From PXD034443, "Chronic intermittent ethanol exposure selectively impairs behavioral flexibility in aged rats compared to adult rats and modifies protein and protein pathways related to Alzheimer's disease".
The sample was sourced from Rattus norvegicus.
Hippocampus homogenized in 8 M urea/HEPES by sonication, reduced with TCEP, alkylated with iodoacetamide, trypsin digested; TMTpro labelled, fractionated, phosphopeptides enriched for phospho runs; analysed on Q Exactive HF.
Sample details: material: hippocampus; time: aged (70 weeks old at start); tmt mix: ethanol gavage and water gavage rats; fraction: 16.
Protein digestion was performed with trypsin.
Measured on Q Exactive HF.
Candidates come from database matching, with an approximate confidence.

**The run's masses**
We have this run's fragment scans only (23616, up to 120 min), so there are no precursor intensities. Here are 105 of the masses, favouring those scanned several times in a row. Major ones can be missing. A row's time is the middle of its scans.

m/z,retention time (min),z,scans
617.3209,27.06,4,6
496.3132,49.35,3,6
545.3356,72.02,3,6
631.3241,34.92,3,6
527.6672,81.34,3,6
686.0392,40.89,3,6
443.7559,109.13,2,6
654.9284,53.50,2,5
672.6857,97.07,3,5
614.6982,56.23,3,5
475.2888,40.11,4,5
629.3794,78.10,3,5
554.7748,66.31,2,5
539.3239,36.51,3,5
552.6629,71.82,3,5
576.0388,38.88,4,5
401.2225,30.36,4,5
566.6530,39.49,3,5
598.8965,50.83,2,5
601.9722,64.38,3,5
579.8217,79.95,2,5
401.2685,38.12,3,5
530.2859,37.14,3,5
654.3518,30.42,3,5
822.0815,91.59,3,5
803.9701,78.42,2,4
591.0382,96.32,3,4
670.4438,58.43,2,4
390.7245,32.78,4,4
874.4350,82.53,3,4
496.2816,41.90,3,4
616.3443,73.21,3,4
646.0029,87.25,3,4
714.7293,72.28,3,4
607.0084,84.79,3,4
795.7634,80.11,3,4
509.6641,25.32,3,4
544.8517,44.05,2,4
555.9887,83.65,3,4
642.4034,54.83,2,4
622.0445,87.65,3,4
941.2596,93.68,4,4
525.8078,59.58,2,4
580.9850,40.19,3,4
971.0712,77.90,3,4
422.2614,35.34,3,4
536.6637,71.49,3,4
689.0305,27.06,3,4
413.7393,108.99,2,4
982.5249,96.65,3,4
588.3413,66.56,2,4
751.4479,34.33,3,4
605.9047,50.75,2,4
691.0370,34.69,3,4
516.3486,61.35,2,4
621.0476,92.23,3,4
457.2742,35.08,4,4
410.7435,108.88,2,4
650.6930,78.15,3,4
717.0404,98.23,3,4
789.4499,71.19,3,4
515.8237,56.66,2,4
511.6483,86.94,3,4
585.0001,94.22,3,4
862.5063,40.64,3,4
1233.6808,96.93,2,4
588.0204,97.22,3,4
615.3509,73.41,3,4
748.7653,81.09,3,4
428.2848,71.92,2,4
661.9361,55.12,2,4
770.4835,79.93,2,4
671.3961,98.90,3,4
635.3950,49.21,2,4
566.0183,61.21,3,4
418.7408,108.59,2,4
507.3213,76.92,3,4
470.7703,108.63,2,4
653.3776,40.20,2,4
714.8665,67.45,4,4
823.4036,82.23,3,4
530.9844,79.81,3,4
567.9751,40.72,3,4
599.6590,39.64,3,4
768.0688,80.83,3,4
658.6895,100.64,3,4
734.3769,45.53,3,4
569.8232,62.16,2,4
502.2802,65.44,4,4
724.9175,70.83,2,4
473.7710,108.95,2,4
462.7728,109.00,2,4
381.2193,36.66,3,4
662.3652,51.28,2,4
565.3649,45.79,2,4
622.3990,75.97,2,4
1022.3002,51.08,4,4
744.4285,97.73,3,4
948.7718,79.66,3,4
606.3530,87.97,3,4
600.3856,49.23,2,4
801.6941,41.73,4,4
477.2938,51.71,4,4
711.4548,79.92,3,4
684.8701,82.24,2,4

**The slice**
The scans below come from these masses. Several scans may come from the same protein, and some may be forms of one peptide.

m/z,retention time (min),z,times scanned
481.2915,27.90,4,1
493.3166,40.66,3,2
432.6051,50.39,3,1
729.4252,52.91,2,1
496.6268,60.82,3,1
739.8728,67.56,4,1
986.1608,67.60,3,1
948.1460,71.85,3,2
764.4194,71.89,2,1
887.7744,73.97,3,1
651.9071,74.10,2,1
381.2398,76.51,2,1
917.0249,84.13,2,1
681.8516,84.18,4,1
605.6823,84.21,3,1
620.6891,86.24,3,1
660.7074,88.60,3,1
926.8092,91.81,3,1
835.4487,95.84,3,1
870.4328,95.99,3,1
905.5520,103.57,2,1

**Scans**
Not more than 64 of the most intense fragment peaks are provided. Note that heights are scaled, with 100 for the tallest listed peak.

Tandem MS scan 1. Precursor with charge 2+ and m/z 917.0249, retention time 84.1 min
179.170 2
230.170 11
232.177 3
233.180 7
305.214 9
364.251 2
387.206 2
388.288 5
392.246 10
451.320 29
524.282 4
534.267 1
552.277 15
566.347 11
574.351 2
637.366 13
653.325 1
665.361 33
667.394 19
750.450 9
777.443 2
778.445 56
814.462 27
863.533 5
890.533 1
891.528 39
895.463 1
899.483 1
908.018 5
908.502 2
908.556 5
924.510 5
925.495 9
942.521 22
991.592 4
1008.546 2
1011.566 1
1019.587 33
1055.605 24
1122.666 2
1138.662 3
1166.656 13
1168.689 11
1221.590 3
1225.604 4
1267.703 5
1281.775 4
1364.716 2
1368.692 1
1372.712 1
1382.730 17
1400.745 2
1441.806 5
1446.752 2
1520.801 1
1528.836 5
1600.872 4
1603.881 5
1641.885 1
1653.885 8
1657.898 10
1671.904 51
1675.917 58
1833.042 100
Peptide: [TMTpro]-SC[Carbamidomethyl]LLLQFTDK[TMTpro]
Confidence: 99%
Alternative assignments: nothing close
Labelled peaks:
mz,ion
451.32,y1
566.35,y2
667.39,y3
814.46,y4
942.52,y5
1055.61,y6
1168.69,y7
1281.78,y8
1441.81,y9
392.25,b1
552.28,b2
665.36,b3
778.45,b4
891.53,b5
1019.59,b6
1166.66,b7
1267.70,b8
1382.73,b9
924.51,y5-18
925.50,y5-17
534.27,b2-18
1364.72,b9-18
364.25,a1
524.28,a2
637.37,a3
750.45,a4
863.53,a5
991.59,a6
1138.66,a7
908.02,p-18^2
1833.04,p
387.21,internal C[Carbamidomethyl]LL
305.21,cleaved tag

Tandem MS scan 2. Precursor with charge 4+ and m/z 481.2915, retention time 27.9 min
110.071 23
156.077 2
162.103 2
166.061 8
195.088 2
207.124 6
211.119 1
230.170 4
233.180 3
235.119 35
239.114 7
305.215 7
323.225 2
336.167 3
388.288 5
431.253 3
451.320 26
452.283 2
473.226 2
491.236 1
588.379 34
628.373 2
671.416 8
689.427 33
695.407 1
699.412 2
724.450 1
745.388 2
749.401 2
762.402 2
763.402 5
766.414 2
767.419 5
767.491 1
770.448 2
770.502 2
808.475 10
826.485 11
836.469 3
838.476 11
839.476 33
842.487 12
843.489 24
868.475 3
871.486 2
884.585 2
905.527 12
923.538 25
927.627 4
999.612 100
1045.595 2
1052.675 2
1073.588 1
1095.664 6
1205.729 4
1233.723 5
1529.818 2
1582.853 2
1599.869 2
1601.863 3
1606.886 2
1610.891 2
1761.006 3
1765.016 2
Peptide: [TMTpro]-FK[TMTpro]DPHTHK[TMTpro]
Confidence: 99%
Alternative assignments: nothing close
Labelled peaks:
mz,ion
451.32,y1
588.38,y2
689.43,y3
826.49,y4
923.54,y5
452.28,b1
884.59,b2
999.61,b3
1233.72,b5
671.42,y3-18
808.48,y4-18
905.53,y5-18
1205.73,a5
207.12,internal PH-28
211.12,internal HT-28
235.12,internal PH
239.11,internal HT
336.17,internal PHT
473.23,internal PHTH
110.07,imm(H)
305.22,cleaved tag

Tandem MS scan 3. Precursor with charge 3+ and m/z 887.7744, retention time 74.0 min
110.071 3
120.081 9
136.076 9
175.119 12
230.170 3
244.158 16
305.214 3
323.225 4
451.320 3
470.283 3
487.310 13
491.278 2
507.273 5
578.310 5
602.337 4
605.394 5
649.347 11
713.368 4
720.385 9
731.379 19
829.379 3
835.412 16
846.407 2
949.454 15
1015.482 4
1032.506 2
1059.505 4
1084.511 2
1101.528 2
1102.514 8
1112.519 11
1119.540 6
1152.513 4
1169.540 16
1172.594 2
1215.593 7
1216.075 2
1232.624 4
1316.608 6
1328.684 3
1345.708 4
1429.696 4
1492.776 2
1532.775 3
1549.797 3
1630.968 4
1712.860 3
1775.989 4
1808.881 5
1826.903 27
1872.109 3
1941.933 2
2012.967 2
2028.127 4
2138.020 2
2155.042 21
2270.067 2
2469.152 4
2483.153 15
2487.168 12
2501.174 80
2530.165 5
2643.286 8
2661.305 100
Peptide: [TMTpro]-SDAAADNYGFLLSSVDEDGVRR
Confidence: 99%
Alternative assignments: nothing close
Labelled peaks:
mz,ion
175.12,y1
487.31,y4
244.16,y4^2
602.34,y5
731.38,y6
846.41,y7
1032.51,y9
1119.54,y10
1232.62,y11
1345.71,y12
1492.78,y13
1549.80,y14
1712.86,y15
1826.90,y16
1941.93,y17
2012.97,y18
2155.04,y20
2270.07,y21
507.27,b2
578.31,b3
649.35,b4
720.39,b5
835.41,b6
949.45,b7
1112.52,b8
1169.54,b9
1316.61,b10
1429.70,b11
470.28,y4-17
713.37,y6-18
829.38,y7-17
1015.48,y9-17
1101.53,y10-18
1102.51,y10-17
1215.59,y11-17
1328.68,y12-17
1532.78,y14-17
1808.88,y16-18
2138.02,y20-17
1152.51,b9-17
2661.31,p
120.08,imm(F)
136.08,imm(Y)
305.21,cleaved tag

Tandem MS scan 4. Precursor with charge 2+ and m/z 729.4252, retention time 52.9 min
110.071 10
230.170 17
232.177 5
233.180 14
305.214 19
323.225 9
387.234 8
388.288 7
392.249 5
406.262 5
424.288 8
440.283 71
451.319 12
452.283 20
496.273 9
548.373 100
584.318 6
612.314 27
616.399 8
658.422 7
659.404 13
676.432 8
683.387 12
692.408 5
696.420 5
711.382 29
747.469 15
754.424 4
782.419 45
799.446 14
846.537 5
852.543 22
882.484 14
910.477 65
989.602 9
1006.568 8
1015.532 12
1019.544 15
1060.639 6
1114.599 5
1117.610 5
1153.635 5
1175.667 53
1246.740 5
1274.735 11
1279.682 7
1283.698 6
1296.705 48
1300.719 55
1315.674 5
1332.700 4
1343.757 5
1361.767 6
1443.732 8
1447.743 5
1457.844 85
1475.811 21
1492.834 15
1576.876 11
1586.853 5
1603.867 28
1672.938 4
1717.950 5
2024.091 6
Peptide: [TMTpro]-FC[Carbamidomethyl]VAQPK[TMTpro]
Confidence: 99%
Alternative assignments: nothing close
Labelled peaks:
mz,ion
451.32,y1
548.37,y2
676.43,y3
747.47,y4
846.54,y5
1006.57,y6
452.28,b1
612.31,b2
711.38,b3
782.42,b4
910.48,b5
658.42,y3-18
659.40,y3-17
424.29,a1
584.32,a2
683.39,a3
754.42,a4
882.48,a5
1457.84,p
305.21,cleaved tag

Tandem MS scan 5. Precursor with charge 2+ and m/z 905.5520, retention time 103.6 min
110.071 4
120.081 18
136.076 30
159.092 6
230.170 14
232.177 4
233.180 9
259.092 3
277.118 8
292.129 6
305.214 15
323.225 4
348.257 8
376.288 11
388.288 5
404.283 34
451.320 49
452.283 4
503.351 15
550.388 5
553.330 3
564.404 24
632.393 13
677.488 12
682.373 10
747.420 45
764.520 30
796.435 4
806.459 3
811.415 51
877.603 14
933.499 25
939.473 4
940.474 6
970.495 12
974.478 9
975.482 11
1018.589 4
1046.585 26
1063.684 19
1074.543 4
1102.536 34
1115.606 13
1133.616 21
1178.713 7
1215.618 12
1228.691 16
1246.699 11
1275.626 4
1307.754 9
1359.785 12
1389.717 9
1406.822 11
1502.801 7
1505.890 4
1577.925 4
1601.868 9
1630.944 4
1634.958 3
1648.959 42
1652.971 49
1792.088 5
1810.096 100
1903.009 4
Peptide: [TMTpro]-VVEDWLSLLK[TMTpro]
Confidence: 99%
Alternative assignments: nothing close
Labelled peaks:
mz,ion
451.32,y1
564.40,y2
677.49,y3
764.52,y4
877.60,y5
1063.68,y6
1178.71,y7
1307.75,y8
1406.82,y9
404.28,b1
503.35,b2
632.39,b3
747.42,b4
933.50,b5
1046.59,b6
1133.62,b7
1246.70,b8
1359.79,b9
1115.61,b7-18
1228.69,b8-18
376.29,a1
1018.59,a6
1810.10,p
159.09,imm(W)
305.21,cleaved tag

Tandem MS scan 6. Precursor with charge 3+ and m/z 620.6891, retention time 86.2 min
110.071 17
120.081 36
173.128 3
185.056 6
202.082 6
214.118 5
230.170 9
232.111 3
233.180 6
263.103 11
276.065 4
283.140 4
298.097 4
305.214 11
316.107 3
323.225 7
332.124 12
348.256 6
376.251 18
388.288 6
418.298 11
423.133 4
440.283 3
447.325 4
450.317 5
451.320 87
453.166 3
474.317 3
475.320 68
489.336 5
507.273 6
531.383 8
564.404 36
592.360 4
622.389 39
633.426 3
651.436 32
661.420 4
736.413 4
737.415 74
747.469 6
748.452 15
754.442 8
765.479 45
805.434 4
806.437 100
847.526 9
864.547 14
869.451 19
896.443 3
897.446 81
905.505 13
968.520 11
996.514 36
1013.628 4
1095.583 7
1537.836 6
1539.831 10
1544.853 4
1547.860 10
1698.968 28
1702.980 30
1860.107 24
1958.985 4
Peptide: [TMTpro]-AVFDC[Carbamidomethyl]VVNSLK[TMTpro]
Confidence: 99%
Alternative assignments: nothing close
Labelled peaks:
mz,ion
451.32,y1
564.40,y2
651.44,y3
765.48,y4
864.55,y5
376.25,b1
475.32,b2
622.39,b3
737.42,b4
897.45,b5
996.51,b6
1095.58,b7
633.43,y3-18
747.47,y4-18
748.45,y4-17
847.53,y5-17
348.26,a1
447.33,a2
869.45,a5
968.52,a6
202.08,internal NS
214.12,internal VN
263.10,internal FD
276.07,internal DC[Carbamidomethyl]
423.13,internal FDC[Carbamidomethyl]
120.08,imm(F)
305.21,cleaved tag

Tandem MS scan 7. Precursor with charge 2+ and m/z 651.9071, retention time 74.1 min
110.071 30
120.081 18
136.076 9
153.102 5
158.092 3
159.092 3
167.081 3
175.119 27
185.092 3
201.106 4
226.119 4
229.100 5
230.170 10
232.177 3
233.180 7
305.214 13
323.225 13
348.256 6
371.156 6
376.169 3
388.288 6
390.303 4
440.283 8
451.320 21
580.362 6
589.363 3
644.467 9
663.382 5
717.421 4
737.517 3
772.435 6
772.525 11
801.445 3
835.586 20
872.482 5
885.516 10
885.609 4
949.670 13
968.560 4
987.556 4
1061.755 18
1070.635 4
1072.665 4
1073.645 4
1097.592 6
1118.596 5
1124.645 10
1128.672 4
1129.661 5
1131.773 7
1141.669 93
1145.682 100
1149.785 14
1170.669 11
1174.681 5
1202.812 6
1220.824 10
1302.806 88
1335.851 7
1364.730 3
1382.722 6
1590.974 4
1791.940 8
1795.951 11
Peptide: [TMTpro]-LLLQLQDR
Confidence: 90%
Alternative assignments: nothing close
Labelled peaks:
mz,ion
175.12,y1
772.44,y6
885.52,y7
644.47,b3
772.53,b4
885.61,b5
158.09,y1-17
390.30,a1
1302.81,p
305.21,cleaved tag

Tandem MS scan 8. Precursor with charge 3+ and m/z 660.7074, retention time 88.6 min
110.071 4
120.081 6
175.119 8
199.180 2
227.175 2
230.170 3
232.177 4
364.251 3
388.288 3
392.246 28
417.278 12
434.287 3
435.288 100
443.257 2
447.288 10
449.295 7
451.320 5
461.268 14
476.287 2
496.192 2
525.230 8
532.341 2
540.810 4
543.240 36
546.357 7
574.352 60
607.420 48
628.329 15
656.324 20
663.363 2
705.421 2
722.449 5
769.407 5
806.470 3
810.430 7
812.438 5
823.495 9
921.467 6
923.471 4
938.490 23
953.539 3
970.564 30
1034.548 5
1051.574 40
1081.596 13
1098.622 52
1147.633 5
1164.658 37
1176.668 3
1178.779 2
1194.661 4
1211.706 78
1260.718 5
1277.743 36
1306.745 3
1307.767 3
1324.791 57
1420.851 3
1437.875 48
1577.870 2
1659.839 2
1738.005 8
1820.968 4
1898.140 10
Peptide: [TMTpro]-SC[Trioxidation]LLLQFTDK[TMTpro]R
Confidence: 90%
Alternative assignments: nothing close
Labelled peaks:
mz,ion
175.12,y1
607.42,y2
722.45,y3
823.50,y4
970.56,y5
1098.62,y6
1211.71,y7
1324.79,y8
1437.88,y9
392.25,b1
543.24,b2
656.32,b3
769.41,b4
705.42,y3-17
806.47,y4-17
953.54,y5-17
1081.60,y6-17
540.81,y6-18^2
1307.77,y8-17
1420.85,y9-17
525.23,b2-18
364.25,a1
628.33,a3
199.18,internal LL-28
227.18,internal LL
120.08,imm(F)

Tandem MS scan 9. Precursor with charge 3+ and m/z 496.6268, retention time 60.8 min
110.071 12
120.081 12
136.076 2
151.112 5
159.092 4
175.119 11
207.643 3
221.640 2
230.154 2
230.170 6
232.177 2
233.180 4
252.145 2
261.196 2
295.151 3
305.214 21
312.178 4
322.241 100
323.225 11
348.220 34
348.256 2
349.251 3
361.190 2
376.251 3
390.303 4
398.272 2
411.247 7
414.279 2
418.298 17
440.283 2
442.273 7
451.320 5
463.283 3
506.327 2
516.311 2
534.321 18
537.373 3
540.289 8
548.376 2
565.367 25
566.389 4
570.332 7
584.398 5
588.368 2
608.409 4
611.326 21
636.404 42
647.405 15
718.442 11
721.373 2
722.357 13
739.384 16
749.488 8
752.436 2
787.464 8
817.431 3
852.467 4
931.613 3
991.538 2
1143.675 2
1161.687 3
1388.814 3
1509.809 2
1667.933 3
Peptide: [TMTpro]-LFALQAEVHR
Confidence: 99%
Alternative assignments: nothing close
Labelled peaks:
mz,ion
175.12,y1
312.18,y2
411.25,y3
540.29,y4
611.33,y5
739.38,y6
852.47,y7
418.30,b1
565.37,b2
636.40,b3
749.49,b4
295.15,y2-17
721.37,y6-18
722.36,y6-17
361.19,y6-18^2
390.30,a1
537.37,a2
608.41,a3
110.07,imm(H)
120.08,imm(F)
305.21,cleaved tag

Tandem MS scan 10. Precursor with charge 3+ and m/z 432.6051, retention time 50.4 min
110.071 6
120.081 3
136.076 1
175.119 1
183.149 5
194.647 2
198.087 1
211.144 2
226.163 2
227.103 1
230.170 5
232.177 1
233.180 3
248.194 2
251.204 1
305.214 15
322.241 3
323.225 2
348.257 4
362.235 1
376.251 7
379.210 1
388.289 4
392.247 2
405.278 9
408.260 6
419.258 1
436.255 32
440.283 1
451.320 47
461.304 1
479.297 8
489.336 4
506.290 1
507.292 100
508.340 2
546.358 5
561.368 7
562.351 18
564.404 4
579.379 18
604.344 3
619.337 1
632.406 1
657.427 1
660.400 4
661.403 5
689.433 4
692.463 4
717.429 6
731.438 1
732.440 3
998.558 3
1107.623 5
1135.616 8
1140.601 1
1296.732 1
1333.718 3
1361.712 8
Peptide: [TMTpro]-MAPIAGK[TMTpro]
Confidence: 99%
Alternative assignments: nothing close
Labelled peaks:
mz,ion
451.32,y1
226.16,y1^2
508.34,y2
579.38,y3
692.46,y4
436.26,b1
507.29,b2
604.34,b3
717.43,b4
561.37,y3-18
562.35,y3-17
408.26,a1
479.30,a2
689.43,a4
183.15,internal PI-28
211.14,internal PI
305.21,cleaved tag

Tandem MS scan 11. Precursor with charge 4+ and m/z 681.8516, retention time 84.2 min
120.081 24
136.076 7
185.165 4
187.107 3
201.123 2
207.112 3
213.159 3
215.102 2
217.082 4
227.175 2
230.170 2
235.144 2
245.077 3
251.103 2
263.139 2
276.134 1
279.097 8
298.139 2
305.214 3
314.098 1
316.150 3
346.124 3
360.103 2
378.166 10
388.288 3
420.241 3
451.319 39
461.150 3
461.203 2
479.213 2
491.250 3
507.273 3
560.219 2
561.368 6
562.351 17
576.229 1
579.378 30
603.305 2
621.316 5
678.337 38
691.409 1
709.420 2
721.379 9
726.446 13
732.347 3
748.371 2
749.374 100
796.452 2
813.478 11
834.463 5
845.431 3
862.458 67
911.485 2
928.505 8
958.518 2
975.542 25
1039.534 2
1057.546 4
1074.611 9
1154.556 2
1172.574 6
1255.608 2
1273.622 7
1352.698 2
Peptide: [TMTpro]-DSNGAILVYDVTDEDSFQK[TMTpro]
Confidence: 99%
Alternative assignments: nothing close
Labelled peaks:
mz,ion
451.32,y1
579.38,y2
726.45,y3
813.48,y4
928.51,y5
1057.55,y6
1172.57,y7
1273.62,y8
420.24,b1
507.27,b2
621.32,b3
678.34,b4
749.37,b5
862.46,b6
975.54,b7
1074.61,b8
1352.70,b10
561.37,y2-18
562.35,y2-17
709.42,y3-17
796.45,y4-17
911.49,y5-17
1039.53,y6-18
1154.56,y7-18
1255.61,y8-18
603.31,b3-18
732.35,b5-17
845.43,b6-17
958.52,b7-17
721.38,a5
834.46,a6
185.17,internal LV-28
187.11,internal DV-28
201.12,internal VT
213.16,internal LV
215.10,internal DV
217.08,internal TD
227.18,internal IL
235.14,internal VY-28
245.08,internal DE
251.10,internal YD-28
263.14,internal VY
276.13,internal FQ
279.10,internal YD
298.14,internal DVT-18
316.15,internal DVT
346.12,internal TDE
360.10,internal DED
378.17,internal VYD
461.15,internal TDED
479.21,internal YDVT
491.25,internal LVYD
120.08,imm(F)
136.08,imm(Y)
305.21,cleaved tag

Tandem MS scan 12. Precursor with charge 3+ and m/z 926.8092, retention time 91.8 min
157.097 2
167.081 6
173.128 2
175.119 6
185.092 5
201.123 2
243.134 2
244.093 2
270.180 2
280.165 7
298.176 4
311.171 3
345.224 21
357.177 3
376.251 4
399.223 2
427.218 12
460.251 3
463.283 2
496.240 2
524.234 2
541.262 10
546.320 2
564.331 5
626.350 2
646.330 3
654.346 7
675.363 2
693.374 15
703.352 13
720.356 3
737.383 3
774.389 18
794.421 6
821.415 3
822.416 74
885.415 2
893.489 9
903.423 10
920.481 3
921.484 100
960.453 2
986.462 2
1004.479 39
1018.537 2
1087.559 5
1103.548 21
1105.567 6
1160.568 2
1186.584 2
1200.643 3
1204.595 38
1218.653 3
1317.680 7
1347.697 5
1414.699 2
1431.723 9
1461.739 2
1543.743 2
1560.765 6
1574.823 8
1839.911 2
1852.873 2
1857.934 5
Peptide: [TMTpro]-ASTEEVPSLENLTVTEAGWDGLR
Confidence: 99%
Alternative assignments: nothing close
Labelled peaks:
mz,ion
175.12,y1
345.22,y3
460.25,y4
646.33,y5
703.35,y6
774.39,y7
903.42,y8
1004.48,y9
1103.55,y10
1204.60,y11
1317.68,y12
1431.72,y13
1560.77,y14
1857.93,y17
376.25,b1
463.28,b2
564.33,b3
693.37,b4
822.42,b5
921.48,b6
1018.54,b7
1105.57,b8
1218.65,b9
1347.70,b10
1461.74,b11
1574.82,b12
885.42,y8-18
986.46,y9-18
1186.58,y11-18
1414.70,y13-17
1543.74,y14-17
1839.91,y17-18
546.32,b3-18
675.36,b4-18
1087.56,b8-18
1200.64,b9-18
794.42,a5
893.49,a6
157.10,internal PS-28
167.08,internal PS-18
173.13,internal SL-28
185.09,internal PS
201.12,internal SL
243.13,internal LE
244.09,internal EN
280.17,internal PSL-18
298.18,internal PSL
357.18,internal LEN
427.22,internal PSLE
541.26,internal PSLEN
654.35,internal PSLENL

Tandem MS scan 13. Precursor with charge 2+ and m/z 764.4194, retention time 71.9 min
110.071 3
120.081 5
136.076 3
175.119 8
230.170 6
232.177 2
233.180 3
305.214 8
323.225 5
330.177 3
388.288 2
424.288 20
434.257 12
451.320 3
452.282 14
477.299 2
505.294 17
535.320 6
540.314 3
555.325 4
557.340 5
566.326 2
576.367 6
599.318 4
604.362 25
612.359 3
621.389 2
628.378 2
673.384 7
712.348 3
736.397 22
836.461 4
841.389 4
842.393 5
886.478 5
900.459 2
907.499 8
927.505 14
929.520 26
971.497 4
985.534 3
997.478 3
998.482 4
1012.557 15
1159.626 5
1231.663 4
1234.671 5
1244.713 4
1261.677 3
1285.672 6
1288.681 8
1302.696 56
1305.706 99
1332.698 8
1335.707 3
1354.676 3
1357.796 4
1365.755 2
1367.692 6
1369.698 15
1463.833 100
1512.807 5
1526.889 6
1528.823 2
Peptide: [TMTpro]-FM[Oxidation]PGFAPLTAR
Confidence: 75%
Alternative assignments: nothing close
Labelled peaks:
mz,ion
175.12,y1
557.34,y5
628.38,y6
929.52,y9
452.28,b1
599.32,b2
900.46,b5
971.50,b6
330.18,y3-17
540.31,y5-17
1012.56,y10-64
535.32,b2-64
836.46,b5-64
907.50,b6-64
1335.71,b10-18
424.29,a1
120.08,imm(F)
305.21,cleaved tag

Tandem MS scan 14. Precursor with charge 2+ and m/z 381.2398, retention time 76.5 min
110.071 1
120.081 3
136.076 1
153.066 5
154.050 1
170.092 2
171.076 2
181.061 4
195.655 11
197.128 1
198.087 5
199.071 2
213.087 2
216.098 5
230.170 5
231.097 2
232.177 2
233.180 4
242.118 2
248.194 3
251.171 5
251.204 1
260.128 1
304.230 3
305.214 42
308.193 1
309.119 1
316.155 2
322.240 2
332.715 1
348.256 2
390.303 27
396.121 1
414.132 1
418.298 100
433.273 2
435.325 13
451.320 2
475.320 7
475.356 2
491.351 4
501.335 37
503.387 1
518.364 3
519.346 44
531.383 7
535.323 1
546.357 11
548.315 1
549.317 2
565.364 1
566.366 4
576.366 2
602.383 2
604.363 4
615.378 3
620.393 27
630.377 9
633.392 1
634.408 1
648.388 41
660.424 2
Peptide: not identified

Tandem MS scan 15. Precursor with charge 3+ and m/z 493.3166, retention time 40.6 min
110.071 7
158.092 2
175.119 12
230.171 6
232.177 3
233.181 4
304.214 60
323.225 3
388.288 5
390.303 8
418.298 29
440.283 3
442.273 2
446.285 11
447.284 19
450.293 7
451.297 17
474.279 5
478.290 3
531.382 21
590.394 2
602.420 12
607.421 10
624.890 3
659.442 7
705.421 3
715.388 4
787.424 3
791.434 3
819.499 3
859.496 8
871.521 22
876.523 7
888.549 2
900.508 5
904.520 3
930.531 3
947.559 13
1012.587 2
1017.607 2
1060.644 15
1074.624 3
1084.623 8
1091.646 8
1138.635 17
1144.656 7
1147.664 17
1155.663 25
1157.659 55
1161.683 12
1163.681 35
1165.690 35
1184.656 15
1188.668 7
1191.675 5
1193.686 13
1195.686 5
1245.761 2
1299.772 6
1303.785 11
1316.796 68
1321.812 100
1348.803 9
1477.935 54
Peptide: [TMTpro]-LIAGPDK[TMTpro]R
Confidence: 99%
Alternative assignments: nothing close
Labelled peaks:
mz,ion
175.12,y1
607.42,y2
304.21,y2^2
819.50,y4
876.52,y5
947.56,y6
474.28,y6^2
1060.64,y7
418.30,b1
531.38,b2
602.42,b3
659.44,b4
871.52,b6
158.09,y1-17
590.39,y2-17
705.42,y3-17
859.50,y5-17
930.53,y6-17
390.30,a1
1477.94,p

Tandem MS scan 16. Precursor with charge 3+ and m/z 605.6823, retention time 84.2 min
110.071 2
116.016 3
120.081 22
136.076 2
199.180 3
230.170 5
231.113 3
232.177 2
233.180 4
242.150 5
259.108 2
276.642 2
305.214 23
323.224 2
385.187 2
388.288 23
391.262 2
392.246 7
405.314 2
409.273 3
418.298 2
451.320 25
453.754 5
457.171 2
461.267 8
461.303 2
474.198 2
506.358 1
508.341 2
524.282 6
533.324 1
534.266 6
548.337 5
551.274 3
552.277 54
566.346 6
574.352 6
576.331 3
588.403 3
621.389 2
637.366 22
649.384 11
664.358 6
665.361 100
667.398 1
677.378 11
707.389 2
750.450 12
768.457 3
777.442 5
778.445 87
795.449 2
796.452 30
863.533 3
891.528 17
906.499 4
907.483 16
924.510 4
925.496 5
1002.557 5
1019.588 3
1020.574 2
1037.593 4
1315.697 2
Relative to scan 1, this peptide measures about 18.01 Da lighter. Shared peaks include that scan's b1, b2, b3, b4, b5, b6, y1 and y2. Shifted by that mass: scan 1's y3 to 649.38, y4 to 796.45, y5 to 924.51, y6 to 1037.59.
Peptide: [TMTpro]-SC[Carbamidomethyl]LLLQFT[Dehydrated]DK[TMTpro]
Confidence: 80%
Alternative assignments: nothing close
Labelled peaks:
mz,ion
451.32,y1
566.35,y2
649.38,y3
796.45,y4
924.51,y5
1037.59,y6
392.25,b1
552.28,b2
665.36,b3
778.45,b4
891.53,b5
1019.59,b6
548.34,y2-18
906.50,y5-18
907.48,y5-17
453.75,y5-18^2
1020.57,y6-17
534.27,b2-18
1002.56,b6-17
524.28,a2
637.37,a3
750.45,a4
863.53,a5
231.11,internal FT[Dehydrated]
242.15,internal LQ
474.20,internal QFT[Dehydrated]D
120.08,imm(F)
305.21,cleaved tag

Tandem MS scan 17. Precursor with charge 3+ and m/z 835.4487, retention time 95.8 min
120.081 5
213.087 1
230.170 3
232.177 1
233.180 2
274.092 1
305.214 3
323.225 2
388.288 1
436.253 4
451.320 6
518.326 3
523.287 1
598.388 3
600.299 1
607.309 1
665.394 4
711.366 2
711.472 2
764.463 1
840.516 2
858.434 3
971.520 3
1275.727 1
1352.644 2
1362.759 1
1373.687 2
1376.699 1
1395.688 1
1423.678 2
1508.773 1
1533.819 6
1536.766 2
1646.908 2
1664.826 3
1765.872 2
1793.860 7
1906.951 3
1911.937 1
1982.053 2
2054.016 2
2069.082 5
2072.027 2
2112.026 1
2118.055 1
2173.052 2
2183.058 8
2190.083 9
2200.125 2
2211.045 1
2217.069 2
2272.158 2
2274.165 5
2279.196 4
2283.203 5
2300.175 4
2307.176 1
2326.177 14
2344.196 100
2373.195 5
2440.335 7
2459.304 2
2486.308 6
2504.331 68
Peptide: no reliable match

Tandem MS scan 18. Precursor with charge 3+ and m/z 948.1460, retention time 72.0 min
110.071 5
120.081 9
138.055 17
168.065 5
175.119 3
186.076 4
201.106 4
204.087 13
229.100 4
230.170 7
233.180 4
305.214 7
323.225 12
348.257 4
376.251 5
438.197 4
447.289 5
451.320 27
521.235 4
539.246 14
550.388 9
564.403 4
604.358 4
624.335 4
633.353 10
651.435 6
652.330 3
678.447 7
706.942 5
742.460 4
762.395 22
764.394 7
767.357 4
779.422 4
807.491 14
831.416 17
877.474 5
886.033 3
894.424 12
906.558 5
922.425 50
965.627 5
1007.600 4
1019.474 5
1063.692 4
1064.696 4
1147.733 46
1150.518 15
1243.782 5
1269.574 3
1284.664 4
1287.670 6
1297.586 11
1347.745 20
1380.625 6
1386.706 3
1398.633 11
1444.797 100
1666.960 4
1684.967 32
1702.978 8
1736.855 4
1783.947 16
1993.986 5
Peptide: [TMTpro]-AAGEEC[Carbamidomethyl]PMFTPPGGETVEQVK[TMTpro]
Confidence: 99%
Alternative assignments: nothing close
Labelled peaks:
mz,ion
451.32,y1
550.39,y2
678.45,y3
807.49,y4
906.56,y5
1007.60,y6
1347.75,y10
1444.80,y11
376.25,b1
447.29,b2
633.35,b4
762.40,b5
922.43,b6
1019.47,b7
1150.52,b8
1297.59,b9
1398.63,b10
1380.63,b10-18
348.26,a1
201.11,internal PM-28
229.10,internal PM
438.20,internal PPGGE
539.25,internal PPGGET
120.08,imm(F)
305.21,cleaved tag

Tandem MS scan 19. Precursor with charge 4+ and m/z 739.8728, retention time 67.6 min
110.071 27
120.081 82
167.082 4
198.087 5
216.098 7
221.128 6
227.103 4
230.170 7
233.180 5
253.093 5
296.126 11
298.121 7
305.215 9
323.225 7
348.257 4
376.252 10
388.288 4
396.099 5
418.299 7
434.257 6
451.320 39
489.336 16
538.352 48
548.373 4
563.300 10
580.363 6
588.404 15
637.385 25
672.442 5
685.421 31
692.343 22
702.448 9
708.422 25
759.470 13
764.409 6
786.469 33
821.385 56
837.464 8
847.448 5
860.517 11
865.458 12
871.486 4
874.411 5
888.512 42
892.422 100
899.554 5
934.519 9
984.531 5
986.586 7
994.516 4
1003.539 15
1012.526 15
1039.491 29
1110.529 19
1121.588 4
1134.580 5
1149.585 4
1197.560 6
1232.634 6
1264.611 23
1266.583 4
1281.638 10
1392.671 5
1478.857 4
Peptide: [TMTpro]-EEEEAFASSQSSQGAQSLTFSK[TMTpro]
Confidence: 99%
Alternative assignments: nothing close
Labelled peaks:
mz,ion
451.32,y1
538.35,y2
685.42,y3
786.47,y4
899.55,y5
986.59,y6
434.26,b1
563.30,b2
692.34,b3
821.39,b4
892.42,b5
1039.49,b6
1110.53,b7
1197.56,b8
764.41,y12-17^2
874.41,b5-18
1266.58,b9-18
198.09,internal SQ-18
216.10,internal SQ
120.08,imm(F)
305.22,cleaved tag

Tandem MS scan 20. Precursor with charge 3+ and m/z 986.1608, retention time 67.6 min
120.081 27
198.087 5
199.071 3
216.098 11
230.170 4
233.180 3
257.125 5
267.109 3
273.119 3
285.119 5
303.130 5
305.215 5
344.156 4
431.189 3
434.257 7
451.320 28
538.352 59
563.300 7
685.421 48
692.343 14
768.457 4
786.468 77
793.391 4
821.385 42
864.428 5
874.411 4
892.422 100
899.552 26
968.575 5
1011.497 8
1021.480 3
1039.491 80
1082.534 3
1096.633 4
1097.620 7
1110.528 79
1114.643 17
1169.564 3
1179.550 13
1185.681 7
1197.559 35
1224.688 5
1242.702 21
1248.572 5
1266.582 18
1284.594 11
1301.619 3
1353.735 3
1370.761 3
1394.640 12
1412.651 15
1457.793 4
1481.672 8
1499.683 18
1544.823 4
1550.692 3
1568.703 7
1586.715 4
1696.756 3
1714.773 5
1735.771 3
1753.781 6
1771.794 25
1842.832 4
The same neutral mass as scan 19, at another charge and at about the same time. Shared peaks include scan 19's b6, b7, b8, y1, y2, y3, y4 and y5.
Peptide: [TMTpro]-EEEEAFASSQSSQGAQSLTFSK[TMTpro]
Confidence: 99%
Alternative assignments: nothing close
Labelled peaks:
mz,ion
451.32,y1
538.35,y2
685.42,y3
786.47,y4
899.55,y5
1114.64,y7
1185.68,y8
1242.70,y9
1370.76,y10
1457.79,y11
1544.82,y12
434.26,b1
563.30,b2
692.34,b3
821.39,b4
892.42,b5
1039.49,b6
1110.53,b7
1197.56,b8
1284.59,b9
1412.65,b10
1499.68,b11
1586.72,b12
1714.77,b13
1771.79,b14
1842.83,b15
768.46,y4-18
968.58,y6-18
1096.63,y7-18
1097.62,y7-17
1224.69,y9-18
1353.74,y10-17
874.41,b5-18
1021.48,b6-18
1179.55,b8-18
1266.58,b9-18
1394.64,b10-18
1481.67,b11-18
1568.70,b12-18
1696.76,b13-18
1753.78,b14-18
793.39,a4
864.43,a5
1011.50,a6
1082.53,a7
1169.56,a8
198.09,internal SQ-18
216.10,internal SQ
257.13,internal QGA
273.12,internal SQG
285.12,internal SSQ-18
303.13,internal SSQ
344.16,internal SQGA
431.19,internal QSSQ
120.08,imm(F)
305.22,cleaved tag

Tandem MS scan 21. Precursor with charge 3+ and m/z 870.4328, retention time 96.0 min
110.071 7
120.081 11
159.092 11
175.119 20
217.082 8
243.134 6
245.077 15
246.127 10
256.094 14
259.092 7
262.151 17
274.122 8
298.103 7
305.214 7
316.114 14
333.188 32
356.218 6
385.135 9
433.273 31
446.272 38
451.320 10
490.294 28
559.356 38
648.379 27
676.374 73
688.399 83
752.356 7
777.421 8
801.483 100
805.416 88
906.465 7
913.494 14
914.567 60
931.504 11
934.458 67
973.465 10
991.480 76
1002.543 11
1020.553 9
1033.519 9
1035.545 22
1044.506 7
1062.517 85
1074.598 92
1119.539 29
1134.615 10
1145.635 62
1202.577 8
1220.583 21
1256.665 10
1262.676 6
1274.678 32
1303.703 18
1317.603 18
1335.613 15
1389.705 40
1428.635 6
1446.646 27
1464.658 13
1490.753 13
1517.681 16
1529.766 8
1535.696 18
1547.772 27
Peptide: [TMTpro]-QGWEEGAGTDEAC[Carbamidomethyl]LIEILASR
Confidence: 99%
Alternative assignments: nothing close
Labelled peaks:
mz,ion
175.12,y1
262.15,y2
333.19,y3
446.27,y4
559.36,y5
688.40,y6
801.48,y7
914.57,y8
1074.60,y9
1145.64,y10
1274.68,y11
1389.71,y12
1490.75,y13
1547.77,y14
433.27,b1
490.29,b2
676.37,b3
805.42,b4
934.46,b5
991.48,b6
1062.52,b7
1119.54,b8
1220.58,b9
1335.61,b10
1464.66,b11
1535.70,b12
1256.67,y11-18
1529.77,y14-18
973.47,b6-18
1044.51,b7-18
1202.58,b9-18
1317.60,b10-18
1446.65,b11-18
1517.68,b12-18
648.38,a3
777.42,a4
906.47,a5
217.08,internal TD
243.13,internal IE
245.08,internal DE
246.13,internal C[Carbamidomethyl]L-28
259.09,internal EE
274.12,internal C[Carbamidomethyl]L
298.10,internal EEG-18
316.11,internal EEG
356.22,internal LIE
159.09,imm(W)
305.21,cleaved tag

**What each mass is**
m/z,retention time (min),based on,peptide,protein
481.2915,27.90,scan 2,[TMTpro]-FK[TMTpro]DPHTHK[TMTpro],Ptp4a3
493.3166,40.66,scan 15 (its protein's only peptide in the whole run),[TMTpro]-LIAGPDK[TMTpro]R,Naprt (rests on one peptide)
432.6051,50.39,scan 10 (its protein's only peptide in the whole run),[TMTpro]-MAPIAGK[TMTpro],Bhmt (rests on one peptide)
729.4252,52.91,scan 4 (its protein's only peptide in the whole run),[TMTpro]-FC[Carbamidomethyl]VAQPK[TMTpro],Erich5 (rests on one peptide)
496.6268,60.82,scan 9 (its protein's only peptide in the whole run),[TMTpro]-LFALQAEVHR,Wdr91 (rests on one peptide)
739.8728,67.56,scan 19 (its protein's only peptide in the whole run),[TMTpro]-EEEEAFASSQSSQGAQSLTFSK[TMTpro],Rabgef1 (rests on one peptide)
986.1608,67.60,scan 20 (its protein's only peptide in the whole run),[TMTpro]-EEEEAFASSQSSQGAQSLTFSK[TMTpro],Rabgef1 (rests on one peptide)
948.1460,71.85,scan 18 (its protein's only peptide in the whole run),[TMTpro]-AAGEEC[Carbamidomethyl]PMFTPPGGETVEQVK[TMTpro],Tigar (rests on one peptide)
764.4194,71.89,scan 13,[TMTpro]-FM[Oxidation]PGFAPLTAR (uncertain),"Tubb3, if the peptide is right"
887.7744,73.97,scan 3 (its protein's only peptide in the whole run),[TMTpro]-SDAAADNYGFLLSSVDEDGVRR,Tiam1 (rests on one peptide)
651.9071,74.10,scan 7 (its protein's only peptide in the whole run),[TMTpro]-LLLQLQDR,Def8 (rests on one peptide)
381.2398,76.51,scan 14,unknown,-
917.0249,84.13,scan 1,[TMTpro]-SC[Carbamidomethyl]LLLQFTDK[TMTpro],Rab2a
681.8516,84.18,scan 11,[TMTpro]-DSNGAILVYDVTDEDSFQK[TMTpro],Rab21
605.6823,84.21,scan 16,[TMTpro]-SC[Carbamidomethyl]LLLQFT[Dehydrated]DK[TMTpro] (uncertain),"Rab2a, if the peptide is right"
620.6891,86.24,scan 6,[TMTpro]-AVFDC[Carbamidomethyl]VVNSLK[TMTpro],Cacna1a (or a close relative)
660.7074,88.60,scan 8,[TMTpro]-SC[Trioxidation]LLLQFTDK[TMTpro]R,Rab2a
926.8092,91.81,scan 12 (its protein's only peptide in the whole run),[TMTpro]-ASTEEVPSLENLTVTEAGWDGLR,Tnc (rests on one peptide)
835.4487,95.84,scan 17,unknown,-
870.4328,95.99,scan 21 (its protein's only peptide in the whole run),[TMTpro]-QGWEEGAGTDEAC[Carbamidomethyl]LIEILASR,Anxa11 (rests on one peptide)
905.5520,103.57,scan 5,[TMTpro]-VVEDWLSLLK[TMTpro],Ptp4a3

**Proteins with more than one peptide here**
- Scans 1 and 8: 2 peptides of Ras-related protein Rab-2A (Rab2a, P05712). These scans cover residues 20-30 of its 212 residues. Scan 16 may belong here too.
- Scans 2 and 5: 2 peptides of Protein tyrosine phosphatase type IVA 3 (Ptp4a3, A0A8I5Y855). These scans cover residues 80-89 and 160-167 of its 173 residues.